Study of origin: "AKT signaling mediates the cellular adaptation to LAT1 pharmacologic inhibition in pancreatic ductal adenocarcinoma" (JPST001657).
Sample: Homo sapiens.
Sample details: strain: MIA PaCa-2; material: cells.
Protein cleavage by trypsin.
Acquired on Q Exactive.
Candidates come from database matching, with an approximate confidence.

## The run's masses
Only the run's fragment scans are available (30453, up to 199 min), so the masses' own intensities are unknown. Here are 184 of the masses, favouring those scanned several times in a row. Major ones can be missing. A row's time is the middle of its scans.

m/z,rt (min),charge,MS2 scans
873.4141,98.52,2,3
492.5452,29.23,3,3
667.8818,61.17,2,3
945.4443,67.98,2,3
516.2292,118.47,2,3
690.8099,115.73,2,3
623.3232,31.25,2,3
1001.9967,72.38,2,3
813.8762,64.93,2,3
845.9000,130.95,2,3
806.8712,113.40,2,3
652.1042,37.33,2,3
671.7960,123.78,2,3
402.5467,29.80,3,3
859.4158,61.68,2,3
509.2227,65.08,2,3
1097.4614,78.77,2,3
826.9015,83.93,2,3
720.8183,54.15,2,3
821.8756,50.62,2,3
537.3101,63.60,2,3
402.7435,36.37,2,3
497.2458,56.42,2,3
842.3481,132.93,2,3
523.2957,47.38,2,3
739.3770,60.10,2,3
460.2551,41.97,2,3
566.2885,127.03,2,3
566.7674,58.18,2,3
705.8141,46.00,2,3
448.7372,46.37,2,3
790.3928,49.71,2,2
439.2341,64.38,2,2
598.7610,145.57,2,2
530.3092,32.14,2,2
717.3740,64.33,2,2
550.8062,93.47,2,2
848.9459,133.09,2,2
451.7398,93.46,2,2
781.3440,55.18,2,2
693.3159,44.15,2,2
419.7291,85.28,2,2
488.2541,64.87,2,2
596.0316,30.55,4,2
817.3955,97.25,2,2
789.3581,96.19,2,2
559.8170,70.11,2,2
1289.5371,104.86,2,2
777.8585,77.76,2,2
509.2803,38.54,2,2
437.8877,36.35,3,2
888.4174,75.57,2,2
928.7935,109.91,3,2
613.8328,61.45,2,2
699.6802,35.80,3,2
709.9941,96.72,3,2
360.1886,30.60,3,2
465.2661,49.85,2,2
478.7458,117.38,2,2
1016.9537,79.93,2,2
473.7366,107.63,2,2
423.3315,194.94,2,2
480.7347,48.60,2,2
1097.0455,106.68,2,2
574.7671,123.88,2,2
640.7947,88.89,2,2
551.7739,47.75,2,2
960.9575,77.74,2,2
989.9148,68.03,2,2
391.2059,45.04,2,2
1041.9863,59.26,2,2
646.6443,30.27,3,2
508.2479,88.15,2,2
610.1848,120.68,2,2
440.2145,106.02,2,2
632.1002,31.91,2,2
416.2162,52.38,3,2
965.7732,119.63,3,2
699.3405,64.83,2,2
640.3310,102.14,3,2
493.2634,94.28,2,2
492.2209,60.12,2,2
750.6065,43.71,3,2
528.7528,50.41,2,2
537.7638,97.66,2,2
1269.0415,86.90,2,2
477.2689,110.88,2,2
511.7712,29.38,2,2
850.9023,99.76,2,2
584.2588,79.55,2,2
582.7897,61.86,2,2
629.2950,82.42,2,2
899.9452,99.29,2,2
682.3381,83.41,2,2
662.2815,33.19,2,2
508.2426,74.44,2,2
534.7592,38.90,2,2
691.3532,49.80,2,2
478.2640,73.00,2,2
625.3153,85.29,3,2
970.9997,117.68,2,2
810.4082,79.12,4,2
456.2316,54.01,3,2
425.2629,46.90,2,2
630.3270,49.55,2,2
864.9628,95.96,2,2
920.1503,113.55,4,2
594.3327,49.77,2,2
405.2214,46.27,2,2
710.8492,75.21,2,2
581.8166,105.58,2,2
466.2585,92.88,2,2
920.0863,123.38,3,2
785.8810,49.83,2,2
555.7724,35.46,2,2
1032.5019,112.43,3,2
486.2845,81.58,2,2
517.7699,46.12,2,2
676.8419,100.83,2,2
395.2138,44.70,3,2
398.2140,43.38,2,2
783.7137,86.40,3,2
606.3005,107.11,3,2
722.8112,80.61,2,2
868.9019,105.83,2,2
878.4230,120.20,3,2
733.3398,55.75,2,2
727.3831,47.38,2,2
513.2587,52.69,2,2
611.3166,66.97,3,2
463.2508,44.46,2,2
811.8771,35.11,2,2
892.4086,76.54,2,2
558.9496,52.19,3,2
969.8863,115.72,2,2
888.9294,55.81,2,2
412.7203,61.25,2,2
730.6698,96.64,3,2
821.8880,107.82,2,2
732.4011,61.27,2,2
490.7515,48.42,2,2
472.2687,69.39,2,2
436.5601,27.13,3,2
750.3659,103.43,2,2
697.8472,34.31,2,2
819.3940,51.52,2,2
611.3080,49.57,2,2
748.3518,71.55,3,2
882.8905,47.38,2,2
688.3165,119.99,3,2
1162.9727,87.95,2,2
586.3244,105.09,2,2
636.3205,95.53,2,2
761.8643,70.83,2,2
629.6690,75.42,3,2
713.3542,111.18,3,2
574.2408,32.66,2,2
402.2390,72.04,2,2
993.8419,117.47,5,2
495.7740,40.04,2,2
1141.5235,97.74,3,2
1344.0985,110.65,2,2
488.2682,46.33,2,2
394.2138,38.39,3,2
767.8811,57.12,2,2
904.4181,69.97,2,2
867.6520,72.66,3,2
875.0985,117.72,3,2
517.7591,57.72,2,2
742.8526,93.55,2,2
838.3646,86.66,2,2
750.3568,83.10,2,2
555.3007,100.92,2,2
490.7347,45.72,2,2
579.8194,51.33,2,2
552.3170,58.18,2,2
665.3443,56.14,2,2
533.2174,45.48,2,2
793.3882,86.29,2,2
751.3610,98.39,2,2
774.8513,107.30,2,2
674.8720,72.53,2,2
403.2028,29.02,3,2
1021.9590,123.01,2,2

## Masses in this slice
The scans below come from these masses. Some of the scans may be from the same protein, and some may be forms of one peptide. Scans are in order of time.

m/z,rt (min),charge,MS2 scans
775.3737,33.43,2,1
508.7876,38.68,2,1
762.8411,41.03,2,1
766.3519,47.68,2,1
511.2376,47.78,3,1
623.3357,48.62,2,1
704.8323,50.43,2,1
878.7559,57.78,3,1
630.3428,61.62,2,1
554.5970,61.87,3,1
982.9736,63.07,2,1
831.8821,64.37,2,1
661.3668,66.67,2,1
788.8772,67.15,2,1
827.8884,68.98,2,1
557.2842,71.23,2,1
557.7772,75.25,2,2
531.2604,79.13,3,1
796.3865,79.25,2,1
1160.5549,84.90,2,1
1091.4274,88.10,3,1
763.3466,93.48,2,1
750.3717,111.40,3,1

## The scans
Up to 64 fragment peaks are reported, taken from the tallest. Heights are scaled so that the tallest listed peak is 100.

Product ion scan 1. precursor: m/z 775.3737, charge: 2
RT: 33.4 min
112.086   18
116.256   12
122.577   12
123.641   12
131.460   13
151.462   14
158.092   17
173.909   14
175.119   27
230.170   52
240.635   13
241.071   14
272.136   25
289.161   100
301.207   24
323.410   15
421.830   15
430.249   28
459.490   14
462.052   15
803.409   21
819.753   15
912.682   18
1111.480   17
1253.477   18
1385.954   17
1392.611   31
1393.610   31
Fragment annotation: 175.119 (y1+), 289.161 (y2+), 301.207 (b1+), 430.249 (b2+), 803.409 (b6+), 158.092 (y1-NH3+), 272.136 (y2-NH3+), 112.086 (imm. R-NH3), 230.170 (intact tag)
Best match: (tmt)-AESTANAGQSDNR
Estimated probability: 0.90
Source protein: Ankyrin repeat domain-containing protein 17 (ANKRD17, O75179)

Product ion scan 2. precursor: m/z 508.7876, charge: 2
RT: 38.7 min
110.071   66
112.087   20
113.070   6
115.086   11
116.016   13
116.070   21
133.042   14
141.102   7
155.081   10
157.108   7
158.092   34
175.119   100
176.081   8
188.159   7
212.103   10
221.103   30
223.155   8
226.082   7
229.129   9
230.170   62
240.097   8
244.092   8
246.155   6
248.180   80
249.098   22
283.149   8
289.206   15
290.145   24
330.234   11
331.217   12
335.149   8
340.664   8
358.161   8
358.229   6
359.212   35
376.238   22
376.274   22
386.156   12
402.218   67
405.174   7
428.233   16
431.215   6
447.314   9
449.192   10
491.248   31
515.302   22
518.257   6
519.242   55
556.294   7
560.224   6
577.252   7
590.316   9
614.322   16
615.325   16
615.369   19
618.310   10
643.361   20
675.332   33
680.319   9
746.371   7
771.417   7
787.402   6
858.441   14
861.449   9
Fragment annotation: 175.119 (y1+), 246.155 (y2+), 402.218 (b2+), 515.302 (b3+), 643.361 (b4+), 771.417 (b5+), 157.108 (y1-H2O+), 158.092 (y1-NH3+), 229.129 (y2-NH3+), 615.369 (a4+), 112.087 (imm. R-NH3), 230.170 (intact tag)
Best match: (tmt)-GDIQQAR
Estimated probability: 0.65
Runners-up: something unlisted (confidence 0.35)
Source protein: BAG family molecular chaperone regulator 5 (BAG5, Q9UL15), if the peptide is right

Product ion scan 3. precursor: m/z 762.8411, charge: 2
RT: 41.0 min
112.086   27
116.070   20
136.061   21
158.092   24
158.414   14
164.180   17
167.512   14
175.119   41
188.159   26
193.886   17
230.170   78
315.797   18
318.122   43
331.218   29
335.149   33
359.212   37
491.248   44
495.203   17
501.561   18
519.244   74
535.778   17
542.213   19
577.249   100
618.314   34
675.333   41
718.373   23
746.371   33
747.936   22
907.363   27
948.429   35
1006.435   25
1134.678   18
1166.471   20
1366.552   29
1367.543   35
Fragment annotation: 175.119 (y1+), 335.149 (y2+), 577.249 (y4+), 907.363 (y8+), 1006.435 (y9+), 1166.471 (y10+), 359.212 (b1+), 519.244 (b2+), 618.314 (b3+), 675.333 (b4+), 746.371 (b5+), 948.429 (b7+), 158.092 (y1-NH3+), 318.122 (y2-NH3+), 495.203 (y9-NH3++), 331.218 (a1+), 491.248 (a2+), 718.373 (a5+), 112.086 (imm. R-NH3), 230.170 (intact tag)
Best match: (tmt)-EC(cam)VGASN(deam)QNC(cam)R
Estimated probability: 0.99
Source protein: Acetyl-coenzyme A transporter 1 (SLC33A1, O00400)

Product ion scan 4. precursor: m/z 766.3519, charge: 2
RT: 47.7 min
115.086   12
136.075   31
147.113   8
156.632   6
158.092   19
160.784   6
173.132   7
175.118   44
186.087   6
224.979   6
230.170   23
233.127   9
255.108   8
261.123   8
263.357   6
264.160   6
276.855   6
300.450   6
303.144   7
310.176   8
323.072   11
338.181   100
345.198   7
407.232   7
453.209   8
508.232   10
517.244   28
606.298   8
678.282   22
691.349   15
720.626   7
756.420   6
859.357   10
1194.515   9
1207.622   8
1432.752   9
Fragment annotation: 175.118 (y1+), 338.181 (y2+), 453.209 (y3+), 508.232 (y7++), 345.198 (b1+), 517.244 (b3+), 1194.515 (b8+), 158.092 (y1-NH3+), 678.282 (y5-H2O+), 136.075 (imm. Y), 230.170 (intact tag)
Best match: (tmt)-DGDYRDQDYR
Estimated probability: 0.98
Source protein: RNA-binding protein 10 (RBM10, P98175)

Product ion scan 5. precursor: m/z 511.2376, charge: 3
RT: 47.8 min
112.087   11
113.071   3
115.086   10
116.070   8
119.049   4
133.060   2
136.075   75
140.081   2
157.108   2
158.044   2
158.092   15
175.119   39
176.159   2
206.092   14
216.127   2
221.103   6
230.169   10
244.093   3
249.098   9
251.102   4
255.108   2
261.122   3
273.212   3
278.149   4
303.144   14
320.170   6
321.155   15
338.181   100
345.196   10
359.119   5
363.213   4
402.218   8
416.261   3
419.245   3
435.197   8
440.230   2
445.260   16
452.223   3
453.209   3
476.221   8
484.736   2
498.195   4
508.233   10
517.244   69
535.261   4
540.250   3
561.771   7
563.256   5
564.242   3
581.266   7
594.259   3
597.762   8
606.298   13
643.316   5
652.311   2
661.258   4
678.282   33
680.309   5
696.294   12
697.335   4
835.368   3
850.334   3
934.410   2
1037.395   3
The same neutral mass as scan 4, at another charge and at about the same time. The peaks in common include scan 4's b1+, b3+, y1+, y2+, y3+ and y7++.
Fragment annotation: 175.119 (y1+), 338.181 (y2+), 453.209 (y3+), 581.266 (y4+), 696.294 (y5+), 508.233 (y7++), 594.259 (y9++), 345.196 (b1+), 402.218 (b2+), 517.244 (b3+), 680.309 (b4+), 476.221 (b6++), 540.250 (b7++), 597.762 (b8++), 157.108 (y1-H2O+), 158.092 (y1-NH3+), 320.170 (y2-H2O+), 321.155 (y2-NH3+), 435.197 (y3-H2O+), 563.256 (y4-H2O+), 564.242 (y4-NH3+), 678.282 (y5-H2O+), 835.368 (y6-NH3+), 934.410 (b6-NH3+), 652.311 (a4+), 244.093 (int. DQ), 359.119 (int. DQD), 112.087 (imm. R-NH3), 136.075 (imm. Y), 230.169 (intact tag)
Best match: (tmt)-DGDYRDQDYR
Estimated probability: 0.99
Source protein: RNA-binding protein 10 (RBM10, P98175)

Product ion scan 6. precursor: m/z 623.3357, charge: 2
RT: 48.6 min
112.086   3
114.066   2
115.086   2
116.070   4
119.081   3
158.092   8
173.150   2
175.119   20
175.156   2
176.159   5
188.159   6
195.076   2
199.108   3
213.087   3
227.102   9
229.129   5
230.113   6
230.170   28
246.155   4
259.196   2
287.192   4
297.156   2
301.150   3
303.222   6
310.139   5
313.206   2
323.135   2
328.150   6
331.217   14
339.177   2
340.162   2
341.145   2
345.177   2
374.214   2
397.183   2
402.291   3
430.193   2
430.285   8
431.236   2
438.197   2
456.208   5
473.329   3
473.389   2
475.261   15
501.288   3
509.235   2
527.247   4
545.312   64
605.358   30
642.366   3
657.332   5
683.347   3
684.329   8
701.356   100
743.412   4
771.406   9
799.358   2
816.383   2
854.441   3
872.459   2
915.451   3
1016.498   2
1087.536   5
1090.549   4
Fragment annotation: 175.119 (y1+), 246.155 (y2+), 374.214 (y3+), 475.261 (y4+), 701.356 (y6+), 816.383 (y7+), 915.451 (y8+), 331.217 (b1+), 430.285 (b2+), 545.312 (b3+), 642.366 (b4+), 771.406 (b5+), 872.459 (b6+), 158.092 (y1-NH3+), 229.129 (y2-NH3+), 683.347 (y6-H2O+), 684.329 (y6-NH3+), 799.358 (y7-NH3+), 854.441 (b6-H2O+), 303.222 (a1+), 402.291 (a2+), 743.412 (a5+), 199.108 (int. PE-CO), 213.087 (int. DP), 227.102 (int. PE), 230.113 (int. TQ), 301.150 (int. TQA), 310.139 (int. PET-H2O), 328.150 (int. PET), 430.193 (int. ETQA), 456.208 (int. PETQ), 527.247 (int. PETQA), 112.086 (imm. R-NH3), 230.170 (intact tag)
Best match: (tmt)-TVDPETQAR
Estimated probability: 0.99
Source protein: Ankyrin repeat domain-containing protein 17 (ANKRD17, O75179) (or a close relative)

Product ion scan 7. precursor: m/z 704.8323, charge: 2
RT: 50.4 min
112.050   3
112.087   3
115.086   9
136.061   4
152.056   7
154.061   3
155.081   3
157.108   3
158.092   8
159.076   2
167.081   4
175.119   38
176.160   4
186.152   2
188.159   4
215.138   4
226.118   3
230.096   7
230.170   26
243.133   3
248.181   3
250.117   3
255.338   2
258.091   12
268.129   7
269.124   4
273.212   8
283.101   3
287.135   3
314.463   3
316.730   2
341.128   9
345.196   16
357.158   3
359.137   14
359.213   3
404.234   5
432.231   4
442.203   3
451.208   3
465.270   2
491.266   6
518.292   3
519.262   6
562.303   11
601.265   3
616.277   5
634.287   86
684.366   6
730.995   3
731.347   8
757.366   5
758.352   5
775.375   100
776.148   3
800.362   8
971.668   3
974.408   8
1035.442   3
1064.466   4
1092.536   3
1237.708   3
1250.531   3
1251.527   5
Fragment annotation: 175.119 (y1+), 518.292 (y4+), 775.375 (y6+), 1064.466 (y9+), 345.196 (b1+), 432.231 (b2+), 519.262 (b3+), 634.287 (b4+), 157.108 (y1-H2O+), 158.092 (y1-NH3+), 287.135 (y2-NH3+), 757.366 (y6-H2O+), 758.352 (y6-NH3+), 616.277 (b4-H2O+), 974.408 (b7-H2O+), 404.234 (a2+), 491.266 (a3+), 215.138 (int. TI), 230.096 (int. PC(cam)-CO), 243.133 (int. IE), 258.091 (int. PC(cam)), 341.128 (int. PC(cam)T-H2O), 359.137 (int. PC(cam)T), 601.265 (int. PC(cam)TIE), 112.087 (imm. R-NH3), 230.170 (intact tag)
Best match: (tmt)-DSSDPC(cam)TIER
Estimated probability: 0.99
Source protein: TGF-beta-activated kinase 1 and MAP3K7-binding protein 3 (TAB3, Q8N5C8)

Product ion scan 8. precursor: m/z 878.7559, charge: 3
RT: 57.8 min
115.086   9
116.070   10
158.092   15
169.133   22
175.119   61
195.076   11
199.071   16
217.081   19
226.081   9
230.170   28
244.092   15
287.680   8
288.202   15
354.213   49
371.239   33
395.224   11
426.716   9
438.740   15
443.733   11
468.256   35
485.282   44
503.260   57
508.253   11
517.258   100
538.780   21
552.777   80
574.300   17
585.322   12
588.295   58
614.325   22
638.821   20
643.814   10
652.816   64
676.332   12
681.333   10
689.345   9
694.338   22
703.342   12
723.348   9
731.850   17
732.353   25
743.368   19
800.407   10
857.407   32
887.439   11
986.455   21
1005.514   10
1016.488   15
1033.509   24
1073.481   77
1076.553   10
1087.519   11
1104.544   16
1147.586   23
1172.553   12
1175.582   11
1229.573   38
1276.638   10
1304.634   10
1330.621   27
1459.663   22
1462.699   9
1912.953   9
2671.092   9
Fragment annotation: 175.119 (y1+), 371.239 (y3+), 485.282 (y4+), 614.325 (y5+), 743.368 (y6+), 857.407 (y7+), 986.455 (y8+), 1073.481 (y9+), 1172.553 (y10+), 1229.573 (y11+), 1330.621 (y12+), 1459.663 (y13+), 1033.509 (b7+), 517.258 (b7++), 1104.544 (b8+), 552.777 (b8++), 1175.582 (b9+), 588.295 (b9++), 1304.634 (b10+), 652.816 (b10++), 703.342 (b11++), 1462.699 (b12+), 731.850 (b12++), 158.092 (y1-NH3+), 354.213 (y3-NH3+), 468.256 (y4-NH3+), 585.322 (b3-NH3+), 800.407 (b5-NH3+), 887.439 (b6-NH3+), 443.733 (b6-H2O++), 1016.488 (b7-NH3+), 508.253 (b7-H2O++), 1087.519 (b8-NH3+), 643.814 (b10-H2O++), 694.338 (b11-H2O++), 1005.514 (a7+), 1076.553 (a8+), 1147.586 (a9+), 1276.638 (a10+), 199.071 (int. SE-H2O), 217.081 (int. SE), 226.081 (int. EN-H2O), 244.092 (int. EN), 230.170 (intact tag), 732.353 (b12++ isotope)
Best match: (tmt)-SREQSSEAAETGVSENEENPVR
Estimated probability: 0.99
Source protein: Sister chromatid cohesion protein PDS5 homolog A (PDS5A, Q29RF7)

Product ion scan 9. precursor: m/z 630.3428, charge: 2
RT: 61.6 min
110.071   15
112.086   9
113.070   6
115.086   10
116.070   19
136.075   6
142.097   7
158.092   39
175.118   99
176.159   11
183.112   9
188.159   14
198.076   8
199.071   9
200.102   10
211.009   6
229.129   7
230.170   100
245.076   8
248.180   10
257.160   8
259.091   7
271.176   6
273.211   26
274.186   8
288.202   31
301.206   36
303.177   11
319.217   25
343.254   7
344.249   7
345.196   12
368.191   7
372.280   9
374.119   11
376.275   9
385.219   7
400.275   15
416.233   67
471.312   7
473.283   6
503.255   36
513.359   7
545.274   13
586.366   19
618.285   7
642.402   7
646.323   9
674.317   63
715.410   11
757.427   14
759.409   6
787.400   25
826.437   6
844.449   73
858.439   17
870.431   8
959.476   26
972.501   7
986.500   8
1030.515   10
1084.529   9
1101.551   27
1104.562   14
Fragment annotation: 175.118 (y1+), 274.186 (y2+), 473.283 (y4+), 586.366 (y5+), 715.410 (y6+), 844.449 (y7+), 959.476 (y8+), 301.206 (b1+), 416.233 (b2+), 545.274 (b3+), 674.317 (b4+), 787.400 (b5+), 858.439 (b6+), 986.500 (b7+), 158.092 (y1-NH3+), 257.160 (y2-NH3+), 385.219 (y3-NH3+), 826.437 (y7-H2O+), 273.211 (a1+), 646.323 (a4+), 759.409 (a5+), 200.102 (int. AQ), 245.076 (int. N(deam)E), 259.091 (int. EE), 374.119 (int. N(deam)EE), 112.086 (imm. R-NH3), 230.170 (intact tag)
Best match: (tmt)-AN(deam)EEIAQVR
Estimated probability: 0.99
Source protein: Transforming acidic coiled-coil-containing protein 3 (TACC3, Q9Y6A5) (or a close relative)

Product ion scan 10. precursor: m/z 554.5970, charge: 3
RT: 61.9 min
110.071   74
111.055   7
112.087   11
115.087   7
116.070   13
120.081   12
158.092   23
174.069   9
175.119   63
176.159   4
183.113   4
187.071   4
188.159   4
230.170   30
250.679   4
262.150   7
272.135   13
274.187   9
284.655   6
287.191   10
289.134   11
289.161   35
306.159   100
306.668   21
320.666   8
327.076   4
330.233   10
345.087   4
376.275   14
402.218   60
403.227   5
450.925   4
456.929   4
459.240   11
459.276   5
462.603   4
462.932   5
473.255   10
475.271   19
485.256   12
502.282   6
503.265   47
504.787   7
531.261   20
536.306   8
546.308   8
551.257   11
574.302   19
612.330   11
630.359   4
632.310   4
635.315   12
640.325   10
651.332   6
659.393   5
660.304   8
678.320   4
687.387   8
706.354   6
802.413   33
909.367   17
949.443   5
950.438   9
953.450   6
Fragment annotation: 175.119 (y1+), 274.187 (y2+), 403.227 (y3+), 630.359 (y5+), 287.191 (b1+), 531.261 (b3+), 660.304 (b4+), 158.092 (y1-NH3+), 503.265 (a3+), 632.310 (a4+), 112.087 (imm. R-NH3), 230.170 (intact tag)
Best match: (tmt)-GEDEEENNLEVR
Estimated probability: 0.98
Source protein: Dolichyl-diphosphooligosaccharide--protein glycosyltransferase subunit 1 (RPN1, P04843)

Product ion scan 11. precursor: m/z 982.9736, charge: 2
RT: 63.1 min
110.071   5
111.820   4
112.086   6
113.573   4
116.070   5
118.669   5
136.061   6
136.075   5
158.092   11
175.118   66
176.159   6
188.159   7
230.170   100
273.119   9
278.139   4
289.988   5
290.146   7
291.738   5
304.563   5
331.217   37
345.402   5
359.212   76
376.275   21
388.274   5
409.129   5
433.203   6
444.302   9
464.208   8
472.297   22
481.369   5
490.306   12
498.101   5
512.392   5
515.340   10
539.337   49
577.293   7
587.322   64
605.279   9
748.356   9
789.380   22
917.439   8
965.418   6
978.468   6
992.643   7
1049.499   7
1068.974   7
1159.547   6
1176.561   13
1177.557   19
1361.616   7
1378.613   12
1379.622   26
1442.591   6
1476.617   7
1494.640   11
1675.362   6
Fragment annotation: 175.118 (y1+), 290.146 (y2+), 464.208 (y4+), 577.293 (y5+), 748.356 (y7+), 1176.561 (y11+), 1378.613 (y13+), 359.212 (b1+), 472.297 (b2+), 587.322 (b3+), 789.380 (b5+), 917.439 (b6+), 158.092 (y1-NH3+), 273.119 (y2-NH3+), 1476.617 (y14-NH3+), 331.217 (a1+), 444.302 (a2+), 112.086 (imm. R-NH3), 230.170 (intact tag), 1177.557 (y11+ isotope)
Best match: (tmt)-EIN(deam)SDQATQGNISSDR
Estimated probability: 0.99
Source protein: Sister chromatid cohesion protein PDS5 homolog A (PDS5A, Q29RF7)

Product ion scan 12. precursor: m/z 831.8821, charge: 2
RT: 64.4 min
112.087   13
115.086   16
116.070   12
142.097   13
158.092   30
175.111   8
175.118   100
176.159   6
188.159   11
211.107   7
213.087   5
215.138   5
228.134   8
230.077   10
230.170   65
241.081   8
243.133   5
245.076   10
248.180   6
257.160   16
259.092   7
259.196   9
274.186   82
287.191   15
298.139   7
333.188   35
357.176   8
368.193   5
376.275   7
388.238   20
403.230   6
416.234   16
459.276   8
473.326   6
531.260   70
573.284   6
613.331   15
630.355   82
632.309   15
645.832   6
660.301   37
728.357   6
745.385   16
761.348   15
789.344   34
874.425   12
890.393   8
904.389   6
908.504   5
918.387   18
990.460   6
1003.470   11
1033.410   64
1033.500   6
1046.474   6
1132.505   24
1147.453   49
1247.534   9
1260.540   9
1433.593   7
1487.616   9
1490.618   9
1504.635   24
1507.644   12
Compared with scan 10, the neutral mass is about 0.98 Da heavier. Recurring here: that scan's b1+, b3+, b4+, y1+, y2+, y3+ and y5+.
Fragment annotation: 175.118 (y1+), 274.186 (y2+), 403.230 (y3+), 630.355 (y5+), 745.385 (y6+), 874.425 (y7+), 1003.470 (y8+), 1132.505 (y9+), 1247.534 (y10+), 287.191 (b1+), 416.234 (b2+), 531.260 (b3+), 660.301 (b4+), 789.344 (b5+), 918.387 (b6+), 1033.410 (b7+), 1147.453 (b8+), 1260.540 (b9+), 158.092 (y1-NH3+), 257.160 (y2-NH3+), 613.331 (y5-NH3+), 728.357 (y6-NH3+), 259.196 (a1+), 388.238 (a2+), 632.309 (a4+), 761.348 (a5+), 890.393 (a6+), 215.138 (int. LE-CO), 228.134 (int. NL), 230.077 (int. N(deam)N), 241.081 (int. EE-H2O), 243.133 (int. LE), 245.076 (int. ED), 259.092 (int. EE), 357.176 (int. NLE), 112.087 (imm. R-NH3), 230.170 (intact tag)
Best match: (tmt)-GEDEEEN(deam)NLEVR
Estimated probability: 0.99
Source protein: Dolichyl-diphosphooligosaccharide--protein glycosyltransferase subunit 1 (RPN1, P04843)

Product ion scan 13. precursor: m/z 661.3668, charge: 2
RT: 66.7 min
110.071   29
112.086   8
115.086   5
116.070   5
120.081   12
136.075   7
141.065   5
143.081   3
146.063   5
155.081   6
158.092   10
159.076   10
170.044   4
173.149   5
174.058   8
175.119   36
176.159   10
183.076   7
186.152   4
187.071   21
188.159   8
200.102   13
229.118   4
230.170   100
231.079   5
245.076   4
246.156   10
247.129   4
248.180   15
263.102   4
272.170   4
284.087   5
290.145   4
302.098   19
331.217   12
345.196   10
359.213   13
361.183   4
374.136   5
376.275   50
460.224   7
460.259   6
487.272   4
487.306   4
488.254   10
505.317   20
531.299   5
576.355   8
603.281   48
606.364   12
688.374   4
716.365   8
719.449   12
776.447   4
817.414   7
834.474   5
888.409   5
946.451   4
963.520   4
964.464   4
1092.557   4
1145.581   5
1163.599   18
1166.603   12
Fragment annotation: 376.275 (y1+), 505.317 (y2+), 606.364 (y3+), 719.449 (y4+), 834.474 (y5+), 963.520 (y6+), 359.213 (b1+), 488.254 (b2+), 603.281 (b3+), 716.365 (b4+), 817.414 (b5+), 946.451 (b6+), 487.306 (y2-H2O+), 331.217 (a1+), 460.259 (a2+), 688.374 (a4+), 230.170 (intact tag)
Best match: (tmt)-EEDLTEK(tmt)
Estimated probability: 0.99
Source protein: Cystathionine beta-synthase (CBS, P35520)

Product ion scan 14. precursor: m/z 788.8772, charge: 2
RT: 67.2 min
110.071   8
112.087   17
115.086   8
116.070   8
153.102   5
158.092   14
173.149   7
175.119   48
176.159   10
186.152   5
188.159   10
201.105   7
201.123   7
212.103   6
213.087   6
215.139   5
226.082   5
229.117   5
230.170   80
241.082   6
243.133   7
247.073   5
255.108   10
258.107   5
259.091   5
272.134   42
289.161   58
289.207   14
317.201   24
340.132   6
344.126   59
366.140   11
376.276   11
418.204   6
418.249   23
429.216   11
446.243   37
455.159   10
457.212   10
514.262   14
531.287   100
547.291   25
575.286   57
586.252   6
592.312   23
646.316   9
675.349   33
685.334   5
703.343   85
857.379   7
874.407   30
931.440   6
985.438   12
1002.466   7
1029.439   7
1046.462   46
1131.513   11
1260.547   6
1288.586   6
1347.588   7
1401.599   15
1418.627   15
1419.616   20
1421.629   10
Fragment annotation: 175.119 (y1+), 289.161 (y2+), 418.204 (y3+), 531.287 (y4+), 646.316 (y5+), 874.407 (y7+), 1002.466 (y8+), 1131.513 (y9+), 1260.547 (y10+), 317.201 (b1+), 446.243 (b2+), 575.286 (b3+), 703.343 (b4+), 931.440 (b6+), 1046.462 (b7+), 1288.586 (b9+), 158.092 (y1-NH3+), 272.134 (y2-NH3+), 514.262 (y4-NH3+), 857.379 (y7-NH3+), 985.438 (y8-NH3+), 685.334 (b4-H2O+), 1029.439 (b7-NH3+), 289.207 (a1+), 418.249 (a2+), 547.291 (a3+), 675.349 (a4+), 201.123 (int. DL-CO), 215.139 (int. LE-CO), 229.117 (int. DL), 241.082 (int. EE-H2O), 243.133 (int. LE), 247.073 (int. MD), 258.107 (int. EQ), 259.091 (int. EE), 344.126 (int. PMD), 457.212 (int. PMDL), 586.252 (int. PMDLE), 112.087 (imm. R-NH3), 230.170 (intact tag)
Best match: (tmt)-SEEQPMDLENR
Estimated probability: 0.99
Source protein: Remodeling and spacing factor 1 (RSF1, Q96T23)

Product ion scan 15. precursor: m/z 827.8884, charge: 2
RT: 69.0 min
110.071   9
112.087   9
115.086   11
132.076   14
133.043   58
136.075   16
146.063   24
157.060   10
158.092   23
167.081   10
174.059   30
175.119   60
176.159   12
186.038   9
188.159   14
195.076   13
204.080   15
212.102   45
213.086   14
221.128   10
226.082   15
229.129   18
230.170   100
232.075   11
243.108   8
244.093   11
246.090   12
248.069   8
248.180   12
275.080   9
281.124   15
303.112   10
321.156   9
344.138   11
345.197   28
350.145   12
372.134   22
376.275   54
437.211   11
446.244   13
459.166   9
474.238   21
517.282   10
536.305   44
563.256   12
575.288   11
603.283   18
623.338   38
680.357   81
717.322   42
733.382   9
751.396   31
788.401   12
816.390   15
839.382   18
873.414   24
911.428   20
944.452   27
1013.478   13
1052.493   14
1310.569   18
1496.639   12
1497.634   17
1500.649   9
Fragment annotation: 175.119 (y1+), 839.382 (y7+), 1052.493 (y9+), 1310.569 (y11+), 345.197 (b1+), 474.238 (b2+), 603.283 (b3+), 717.322 (b4+), 816.390 (b5+), 873.414 (b6+), 944.452 (b7+), 158.092 (y1-NH3+), 321.156 (y2-NH3+), 563.256 (y4-NH3+), 446.244 (a2+), 575.288 (a3+), 788.401 (a5+), 112.087 (imm. R-NH3), 136.075 (imm. Y), 230.170 (intact tag)
Best match: (tmt)-DEENVGAMNQYR
Estimated probability: 0.99
Source protein: Serine/threonine-protein kinase RIO2 (RIOK2, Q9BVS4)

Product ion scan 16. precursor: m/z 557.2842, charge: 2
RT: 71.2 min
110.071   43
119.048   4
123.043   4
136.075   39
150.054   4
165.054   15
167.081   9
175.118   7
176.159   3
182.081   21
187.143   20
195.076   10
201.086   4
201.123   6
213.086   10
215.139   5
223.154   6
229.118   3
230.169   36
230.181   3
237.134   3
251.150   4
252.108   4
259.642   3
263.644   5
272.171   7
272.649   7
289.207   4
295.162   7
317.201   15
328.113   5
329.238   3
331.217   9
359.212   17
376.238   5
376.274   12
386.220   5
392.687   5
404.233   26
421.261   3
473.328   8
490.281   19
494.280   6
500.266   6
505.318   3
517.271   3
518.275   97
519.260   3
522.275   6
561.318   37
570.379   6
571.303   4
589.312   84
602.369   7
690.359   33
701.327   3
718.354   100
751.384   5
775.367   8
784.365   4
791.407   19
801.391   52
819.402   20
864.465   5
Fragment annotation: 182.081 (y1+), 295.162 (y2+), 317.201 (b1+), 404.233 (b2+), 518.275 (b3+), 589.312 (b4+), 718.354 (b5+), 819.402 (b6+), 386.220 (b2-H2O+), 500.266 (b3-H2O+), 571.303 (b4-H2O+), 701.327 (b5-NH3+), 801.391 (b6-H2O+), 289.207 (a1+), 376.238 (a2+), 490.281 (a3+), 561.318 (a4+), 690.359 (a5+), 791.407 (a6+), 187.143 (int. TL-CO), 201.086 (int. AE), 215.139 (int. TL), 136.075 (imm. Y), 230.169 (intact tag)
Best match: (tmt)-SSNAETLY
Estimated probability: 0.99
Source protein: Proteasome activator complex subunit 3 (PSME3, P61289)

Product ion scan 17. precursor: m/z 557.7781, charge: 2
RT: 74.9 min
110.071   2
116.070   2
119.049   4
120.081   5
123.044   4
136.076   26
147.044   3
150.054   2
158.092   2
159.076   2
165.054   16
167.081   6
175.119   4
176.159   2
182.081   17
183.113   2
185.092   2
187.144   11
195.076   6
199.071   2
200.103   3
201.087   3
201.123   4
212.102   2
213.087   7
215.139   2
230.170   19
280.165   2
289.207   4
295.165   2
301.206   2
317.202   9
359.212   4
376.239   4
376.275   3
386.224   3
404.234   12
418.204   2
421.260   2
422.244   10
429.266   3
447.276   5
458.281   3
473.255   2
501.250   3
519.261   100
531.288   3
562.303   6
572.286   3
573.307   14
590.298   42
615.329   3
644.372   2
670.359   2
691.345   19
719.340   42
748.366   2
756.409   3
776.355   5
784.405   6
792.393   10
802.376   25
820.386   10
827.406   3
Against scan 16, this peptide measures about 0.99 Da heavier. The peaks in common include scan 16's b1+, b2+, y1+ and y2+. Shifted by that mass: scan 16's b3+ to 519.261, b4+ to 590.298, b5+ to 719.340, b6+ to 820.386.
Fragment annotation: 182.081 (y1+), 295.165 (y2+), 317.202 (b1+), 404.234 (b2+), 519.261 (b3+), 590.298 (b4+), 719.340 (b5+), 820.386 (b6+), 386.224 (b2-H2O+), 501.250 (b3-H2O+), 572.286 (b4-H2O+), 802.376 (b6-H2O+), 289.207 (a1+), 376.239 (a2+), 562.303 (a4+), 691.345 (a5+), 792.393 (a6+), 187.144 (int. TL-CO), 201.087 (int. AE), 215.139 (int. TL), 136.076 (imm. Y), 230.170 (intact tag)
Best match: (tmt)-SSN(deam)AETLY
Estimated probability: 0.99
Source protein: Proteasome activator complex subunit 3 (PSME3, P61289)

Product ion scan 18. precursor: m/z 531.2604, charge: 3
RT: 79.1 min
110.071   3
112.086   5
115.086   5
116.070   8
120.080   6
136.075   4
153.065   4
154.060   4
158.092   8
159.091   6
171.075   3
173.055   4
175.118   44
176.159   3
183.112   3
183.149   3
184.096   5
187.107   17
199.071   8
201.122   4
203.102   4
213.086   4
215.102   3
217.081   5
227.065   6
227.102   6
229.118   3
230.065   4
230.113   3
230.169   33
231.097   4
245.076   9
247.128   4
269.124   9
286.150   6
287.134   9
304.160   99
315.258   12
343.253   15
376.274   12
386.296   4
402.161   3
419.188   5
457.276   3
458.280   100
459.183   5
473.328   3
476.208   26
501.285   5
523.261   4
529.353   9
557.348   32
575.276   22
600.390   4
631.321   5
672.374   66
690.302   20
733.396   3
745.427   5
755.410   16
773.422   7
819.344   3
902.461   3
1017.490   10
Fragment annotation: 175.118 (y1+), 304.160 (y2+), 419.188 (y3+), 476.208 (y4+), 575.276 (y5+), 690.302 (y6+), 819.344 (y7+), 343.253 (b1+), 458.280 (b2+), 557.348 (b3+), 672.374 (b4+), 773.422 (b5+), 902.461 (b6+), 1017.490 (b7+), 158.092 (y1-NH3+), 286.150 (y2-H2O+), 287.134 (y2-NH3+), 402.161 (y3-NH3+), 459.183 (y4-NH3+), 755.410 (b5-H2O+), 315.258 (a1+), 529.353 (a3+), 745.427 (a5+), 173.055 (int. GD), 187.107 (int. DV-CO), 199.071 (int. DT-H2O), 203.102 (int. TE-CO), 213.086 (int. TE-H2O), 215.102 (int. DV), 217.081 (int. DT), 227.065 (int. ED-H2O), 231.097 (int. TE), 245.076 (int. ED), 112.086 (imm. R-NH3), 230.169 (intact tag)
Best match: (tmt)-IDVDTEDVGDER
Estimated probability: 0.99
Source protein: Tudor and KH domain-containing protein (TDRKH, Q9Y2W6)

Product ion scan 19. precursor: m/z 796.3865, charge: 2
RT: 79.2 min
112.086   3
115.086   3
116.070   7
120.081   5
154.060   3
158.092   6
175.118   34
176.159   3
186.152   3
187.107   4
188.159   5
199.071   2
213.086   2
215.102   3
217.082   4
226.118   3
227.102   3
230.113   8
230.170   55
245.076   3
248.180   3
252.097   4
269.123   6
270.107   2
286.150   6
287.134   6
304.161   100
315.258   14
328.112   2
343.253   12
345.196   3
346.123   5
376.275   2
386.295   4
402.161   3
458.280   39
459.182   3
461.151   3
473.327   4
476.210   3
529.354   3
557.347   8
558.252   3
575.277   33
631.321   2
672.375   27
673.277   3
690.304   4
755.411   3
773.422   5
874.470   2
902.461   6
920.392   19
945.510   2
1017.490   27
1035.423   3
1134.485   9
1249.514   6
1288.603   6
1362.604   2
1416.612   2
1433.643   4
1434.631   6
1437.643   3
The same neutral mass as scan 18, in a different charge state and at about the same time. The peaks in common include that scan's b5+, b6+, b7+, y1+, y2+, y4+, y5+ and y6+.
Fragment annotation: 175.118 (y1+), 304.161 (y2+), 476.210 (y4+), 575.277 (y5+), 690.304 (y6+), 920.392 (y8+), 1035.423 (y9+), 1134.485 (y10+), 1249.514 (y11+), 343.253 (b1+), 458.280 (b2+), 557.347 (b3+), 672.375 (b4+), 773.422 (b5+), 902.461 (b6+), 1017.490 (b7+), 1288.603 (b10+), 158.092 (y1-NH3+), 286.150 (y2-H2O+), 287.134 (y2-NH3+), 402.161 (y3-NH3+), 459.182 (y4-NH3+), 558.252 (y5-NH3+), 673.277 (y6-NH3+), 755.411 (b5-H2O+), 315.258 (a1+), 529.354 (a3+), 874.470 (a6+), 187.107 (int. DV-CO), 199.071 (int. DT-H2O), 215.102 (int. DV), 217.082 (int. DT), 245.076 (int. ED), 328.112 (int. DTE-H2O), 346.123 (int. DTE), 461.151 (int. DTED), 112.086 (imm. R-NH3), 230.170 (intact tag)
Best match: (tmt)-IDVDTEDVGDER
Estimated probability: 0.99
Source protein: Tudor and KH domain-containing protein (TDRKH, Q9Y2W6)

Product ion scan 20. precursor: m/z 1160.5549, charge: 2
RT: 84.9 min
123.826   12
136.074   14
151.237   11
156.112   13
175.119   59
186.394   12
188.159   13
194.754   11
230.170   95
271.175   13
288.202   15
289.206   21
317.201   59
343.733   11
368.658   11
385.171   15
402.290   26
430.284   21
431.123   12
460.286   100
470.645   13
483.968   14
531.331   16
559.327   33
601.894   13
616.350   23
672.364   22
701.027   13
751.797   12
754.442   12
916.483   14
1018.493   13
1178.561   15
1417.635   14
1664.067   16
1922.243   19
Fragment annotation: 175.119 (y1+), 288.202 (y2+), 460.286 (y4+), 672.364 (y6+), 1417.635 (y13+), 317.201 (b1+), 430.284 (b2+), 559.327 (b3+), 616.350 (b4+), 1018.493 (b8+), 271.175 (y2-NH3+), 289.206 (a1+), 402.290 (a2+), 531.331 (a3+), 385.171 (int. PDTA), 230.170 (intact tag)
Best match: (tmt)-SIEGTADDEEEGVSPDTAIR
Estimated probability: 0.99
Source protein: Sister chromatid cohesion protein PDS5 homolog A (PDS5A, Q29RF7)

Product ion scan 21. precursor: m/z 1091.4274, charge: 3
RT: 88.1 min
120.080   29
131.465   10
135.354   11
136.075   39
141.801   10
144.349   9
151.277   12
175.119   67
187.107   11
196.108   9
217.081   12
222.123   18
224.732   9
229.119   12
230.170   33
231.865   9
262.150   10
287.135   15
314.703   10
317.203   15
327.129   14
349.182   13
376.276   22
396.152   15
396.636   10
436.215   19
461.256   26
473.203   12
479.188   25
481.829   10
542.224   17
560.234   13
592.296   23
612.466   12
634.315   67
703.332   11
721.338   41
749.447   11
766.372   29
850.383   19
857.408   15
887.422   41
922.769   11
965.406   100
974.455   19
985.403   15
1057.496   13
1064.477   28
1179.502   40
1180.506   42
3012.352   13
Fragment annotation: 175.119 (y1+), 262.150 (y2+), 349.182 (y3+), 436.215 (y4+), 634.315 (y6+), 985.403 (y9+), 317.203 (b1+), 461.256 (b3+), 592.296 (b4+), 721.338 (b5+), 850.383 (b6+), 965.406 (b7+), 1064.477 (b8+), 1179.502 (b9+), 887.422 (y9-H3PO4+), 974.455 (y10-H3PO4+), 703.332 (b5-H2O+), 217.081 (int. DT), 327.129 (int. PGGD), 136.075 (imm. Y), 230.170 (intact tag), 1180.506 (b9+ isotope)
Best match: (tmt)-SGSMEEDVDTS(ph)PGGDYYTSPSS(ph)PTSSSR
Estimated probability: 0.50
Runners-up: (tmt)-SGSMEEDVDTSPGGDYYT(ph)SPSS(ph)PTSSSR (confidence 0.15); (tmt)-SGSMEEDVDTSPGGDY(ph)YTSPSS(ph)PTSSSR (confidence 0.15); (tmt)-SGSMEEDVDTSPGGDYY(ph)TSPSS(ph)PTSSSR (confidence 0.10)
The doubt is over which residue is modified.
Source protein: Nuclear factor 1 C-type (NFIC, P08651)

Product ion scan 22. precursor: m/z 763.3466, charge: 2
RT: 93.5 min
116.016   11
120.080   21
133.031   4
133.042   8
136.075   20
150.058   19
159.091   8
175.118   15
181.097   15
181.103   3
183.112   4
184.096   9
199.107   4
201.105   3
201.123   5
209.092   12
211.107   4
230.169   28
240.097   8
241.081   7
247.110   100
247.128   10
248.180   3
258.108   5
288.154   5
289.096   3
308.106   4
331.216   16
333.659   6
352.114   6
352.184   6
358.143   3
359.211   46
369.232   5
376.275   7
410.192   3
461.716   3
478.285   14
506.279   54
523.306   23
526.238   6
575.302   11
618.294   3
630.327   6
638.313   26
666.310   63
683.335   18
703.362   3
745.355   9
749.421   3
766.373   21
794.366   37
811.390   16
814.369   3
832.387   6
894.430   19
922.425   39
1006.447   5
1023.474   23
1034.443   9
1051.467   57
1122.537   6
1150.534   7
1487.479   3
Fragment annotation: 150.058 (y1+), 247.110 (y2+), 359.211 (b1+), 506.279 (b2+), 666.310 (b3+), 794.366 (b4+), 922.425 (b5+), 1051.467 (b6+), 1150.534 (b7+), 358.143 (y3-H2O+), 1034.443 (b6-NH3+), 331.216 (a1+), 478.285 (a2+), 638.313 (a3+), 766.373 (a4+), 894.430 (a5+), 1023.474 (a6+), 1122.537 (a7+), 240.097 (int. QE-H2O), 258.108 (int. QE), 289.096 (int. C(cam)Q), 308.106 (int. FC(cam)), 120.080 (imm. F), 133.042 (imm. C(cam)), 230.169 (intact tag)
Best match: (tmt)-EFC(cam)QQEVEPM
Estimated probability: 0.99
Source protein: Ubiquitin thioesterase OTUB1 (OTUB1, Q96FW1)

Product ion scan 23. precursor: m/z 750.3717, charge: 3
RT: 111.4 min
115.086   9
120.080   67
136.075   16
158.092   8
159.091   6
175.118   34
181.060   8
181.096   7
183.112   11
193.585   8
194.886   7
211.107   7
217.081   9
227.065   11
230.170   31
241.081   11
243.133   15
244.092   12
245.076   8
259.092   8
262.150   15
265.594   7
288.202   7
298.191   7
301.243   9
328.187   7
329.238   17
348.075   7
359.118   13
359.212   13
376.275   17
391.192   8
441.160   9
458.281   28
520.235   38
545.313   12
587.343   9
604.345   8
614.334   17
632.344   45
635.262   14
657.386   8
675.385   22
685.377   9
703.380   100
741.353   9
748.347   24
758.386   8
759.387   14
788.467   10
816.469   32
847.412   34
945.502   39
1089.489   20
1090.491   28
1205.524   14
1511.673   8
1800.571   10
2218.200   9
Fragment annotation: 175.118 (y1+), 262.150 (y2+), 391.192 (y3+), 520.235 (y4+), 635.262 (y5+), 748.347 (y6+), 847.412 (y7+), 1090.491 (y9+), 1205.524 (y10+), 329.238 (b1+), 458.281 (b2+), 545.313 (b3+), 632.344 (b4+), 703.380 (b5+), 816.469 (b6+), 945.502 (b7+), 158.092 (y1-NH3+), 614.334 (b4-H2O+), 685.377 (b5-H2O+), 301.243 (a1+), 604.345 (a4+), 675.385 (a5+), 788.467 (a6+), 217.081 (int. ES), 227.065 (int. DE-H2O), 241.081 (int. EE-H2O), 243.133 (int. LE), 244.092 (int. DQ), 245.076 (int. DE), 259.092 (int. EE), 328.187 (int. DVL), 359.118 (int. DQD), 230.170 (intact tag)
Best match: (tmt)-VESSALEVDQDVLDEESR
Estimated probability: 0.99
Source protein: Sorting nexin-16 (SNX16, P57768)

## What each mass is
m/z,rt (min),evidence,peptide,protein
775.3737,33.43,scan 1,(tmt)-AESTANAGQSDNR,ANKRD17
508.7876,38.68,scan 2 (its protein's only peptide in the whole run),(tmt)-GDIQQAR (uncertain),"BAG5, if the peptide is right (rests on one peptide)"
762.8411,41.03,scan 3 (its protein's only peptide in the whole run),(tmt)-EC(cam)VGASN(deam)QNC(cam)R,SLC33A1 (rests on one peptide)
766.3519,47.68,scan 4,(tmt)-DGDYRDQDYR,RBM10
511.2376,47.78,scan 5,(tmt)-DGDYRDQDYR,RBM10
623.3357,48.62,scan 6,(tmt)-TVDPETQAR,ANKRD17 (or a close relative)
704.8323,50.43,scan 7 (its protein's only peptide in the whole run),(tmt)-DSSDPC(cam)TIER,TAB3 (rests on one peptide)
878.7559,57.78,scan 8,(tmt)-SREQSSEAAETGVSENEENPVR,PDS5A
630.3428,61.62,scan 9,(tmt)-AN(deam)EEIAQVR,TACC3 (or a close relative)
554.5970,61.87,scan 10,(tmt)-GEDEEENNLEVR,RPN1
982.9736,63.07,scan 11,(tmt)-EIN(deam)SDQATQGNISSDR,PDS5A
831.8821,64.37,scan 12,(tmt)-GEDEEEN(deam)NLEVR,RPN1
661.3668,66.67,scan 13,(tmt)-EEDLTEK(tmt),CBS
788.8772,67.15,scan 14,(tmt)-SEEQPMDLENR,RSF1
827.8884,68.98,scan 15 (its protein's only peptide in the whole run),(tmt)-DEENVGAMNQYR,RIOK2 (rests on one peptide)
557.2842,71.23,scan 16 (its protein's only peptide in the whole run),(tmt)-SSNAETLY,PSME3 (rests on one peptide)
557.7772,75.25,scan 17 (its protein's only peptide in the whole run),(tmt)-SSN(deam)AETLY,PSME3 (rests on one peptide)
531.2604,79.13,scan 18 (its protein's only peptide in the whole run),(tmt)-IDVDTEDVGDER,TDRKH (rests on one peptide)
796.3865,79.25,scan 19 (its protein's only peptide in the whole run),(tmt)-IDVDTEDVGDER,TDRKH (rests on one peptide)
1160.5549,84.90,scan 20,(tmt)-SIEGTADDEEEGVSPDTAIR,PDS5A
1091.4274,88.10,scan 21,(tmt)-SGSMEEDVDTS(ph)PGGDYYTSPSS(ph)PTSSSR (site uncertain),NFIC
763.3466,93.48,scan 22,(tmt)-EFC(cam)QQEVEPM,OTUB1
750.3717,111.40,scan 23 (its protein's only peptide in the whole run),(tmt)-VESSALEVDQDVLDEESR,SNX16 (rests on one peptide)

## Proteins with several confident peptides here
- Scans 1 and 6: 2 peptides of Ankyrin repeat domain-containing protein 17 (ANKRD17, O75179). These scans cover residues 166-174 and 224-236 of its 2603 residues. 1 of the peptides could also come from a close relative.
- Scans 8, 11 and 20: 3 peptides of Sister chromatid cohesion protein PDS5 homolog A (PDS5A, Q29RF7). These scans cover residues 638-657, 1182-1203 and 1220-1235 of its 1337 residues.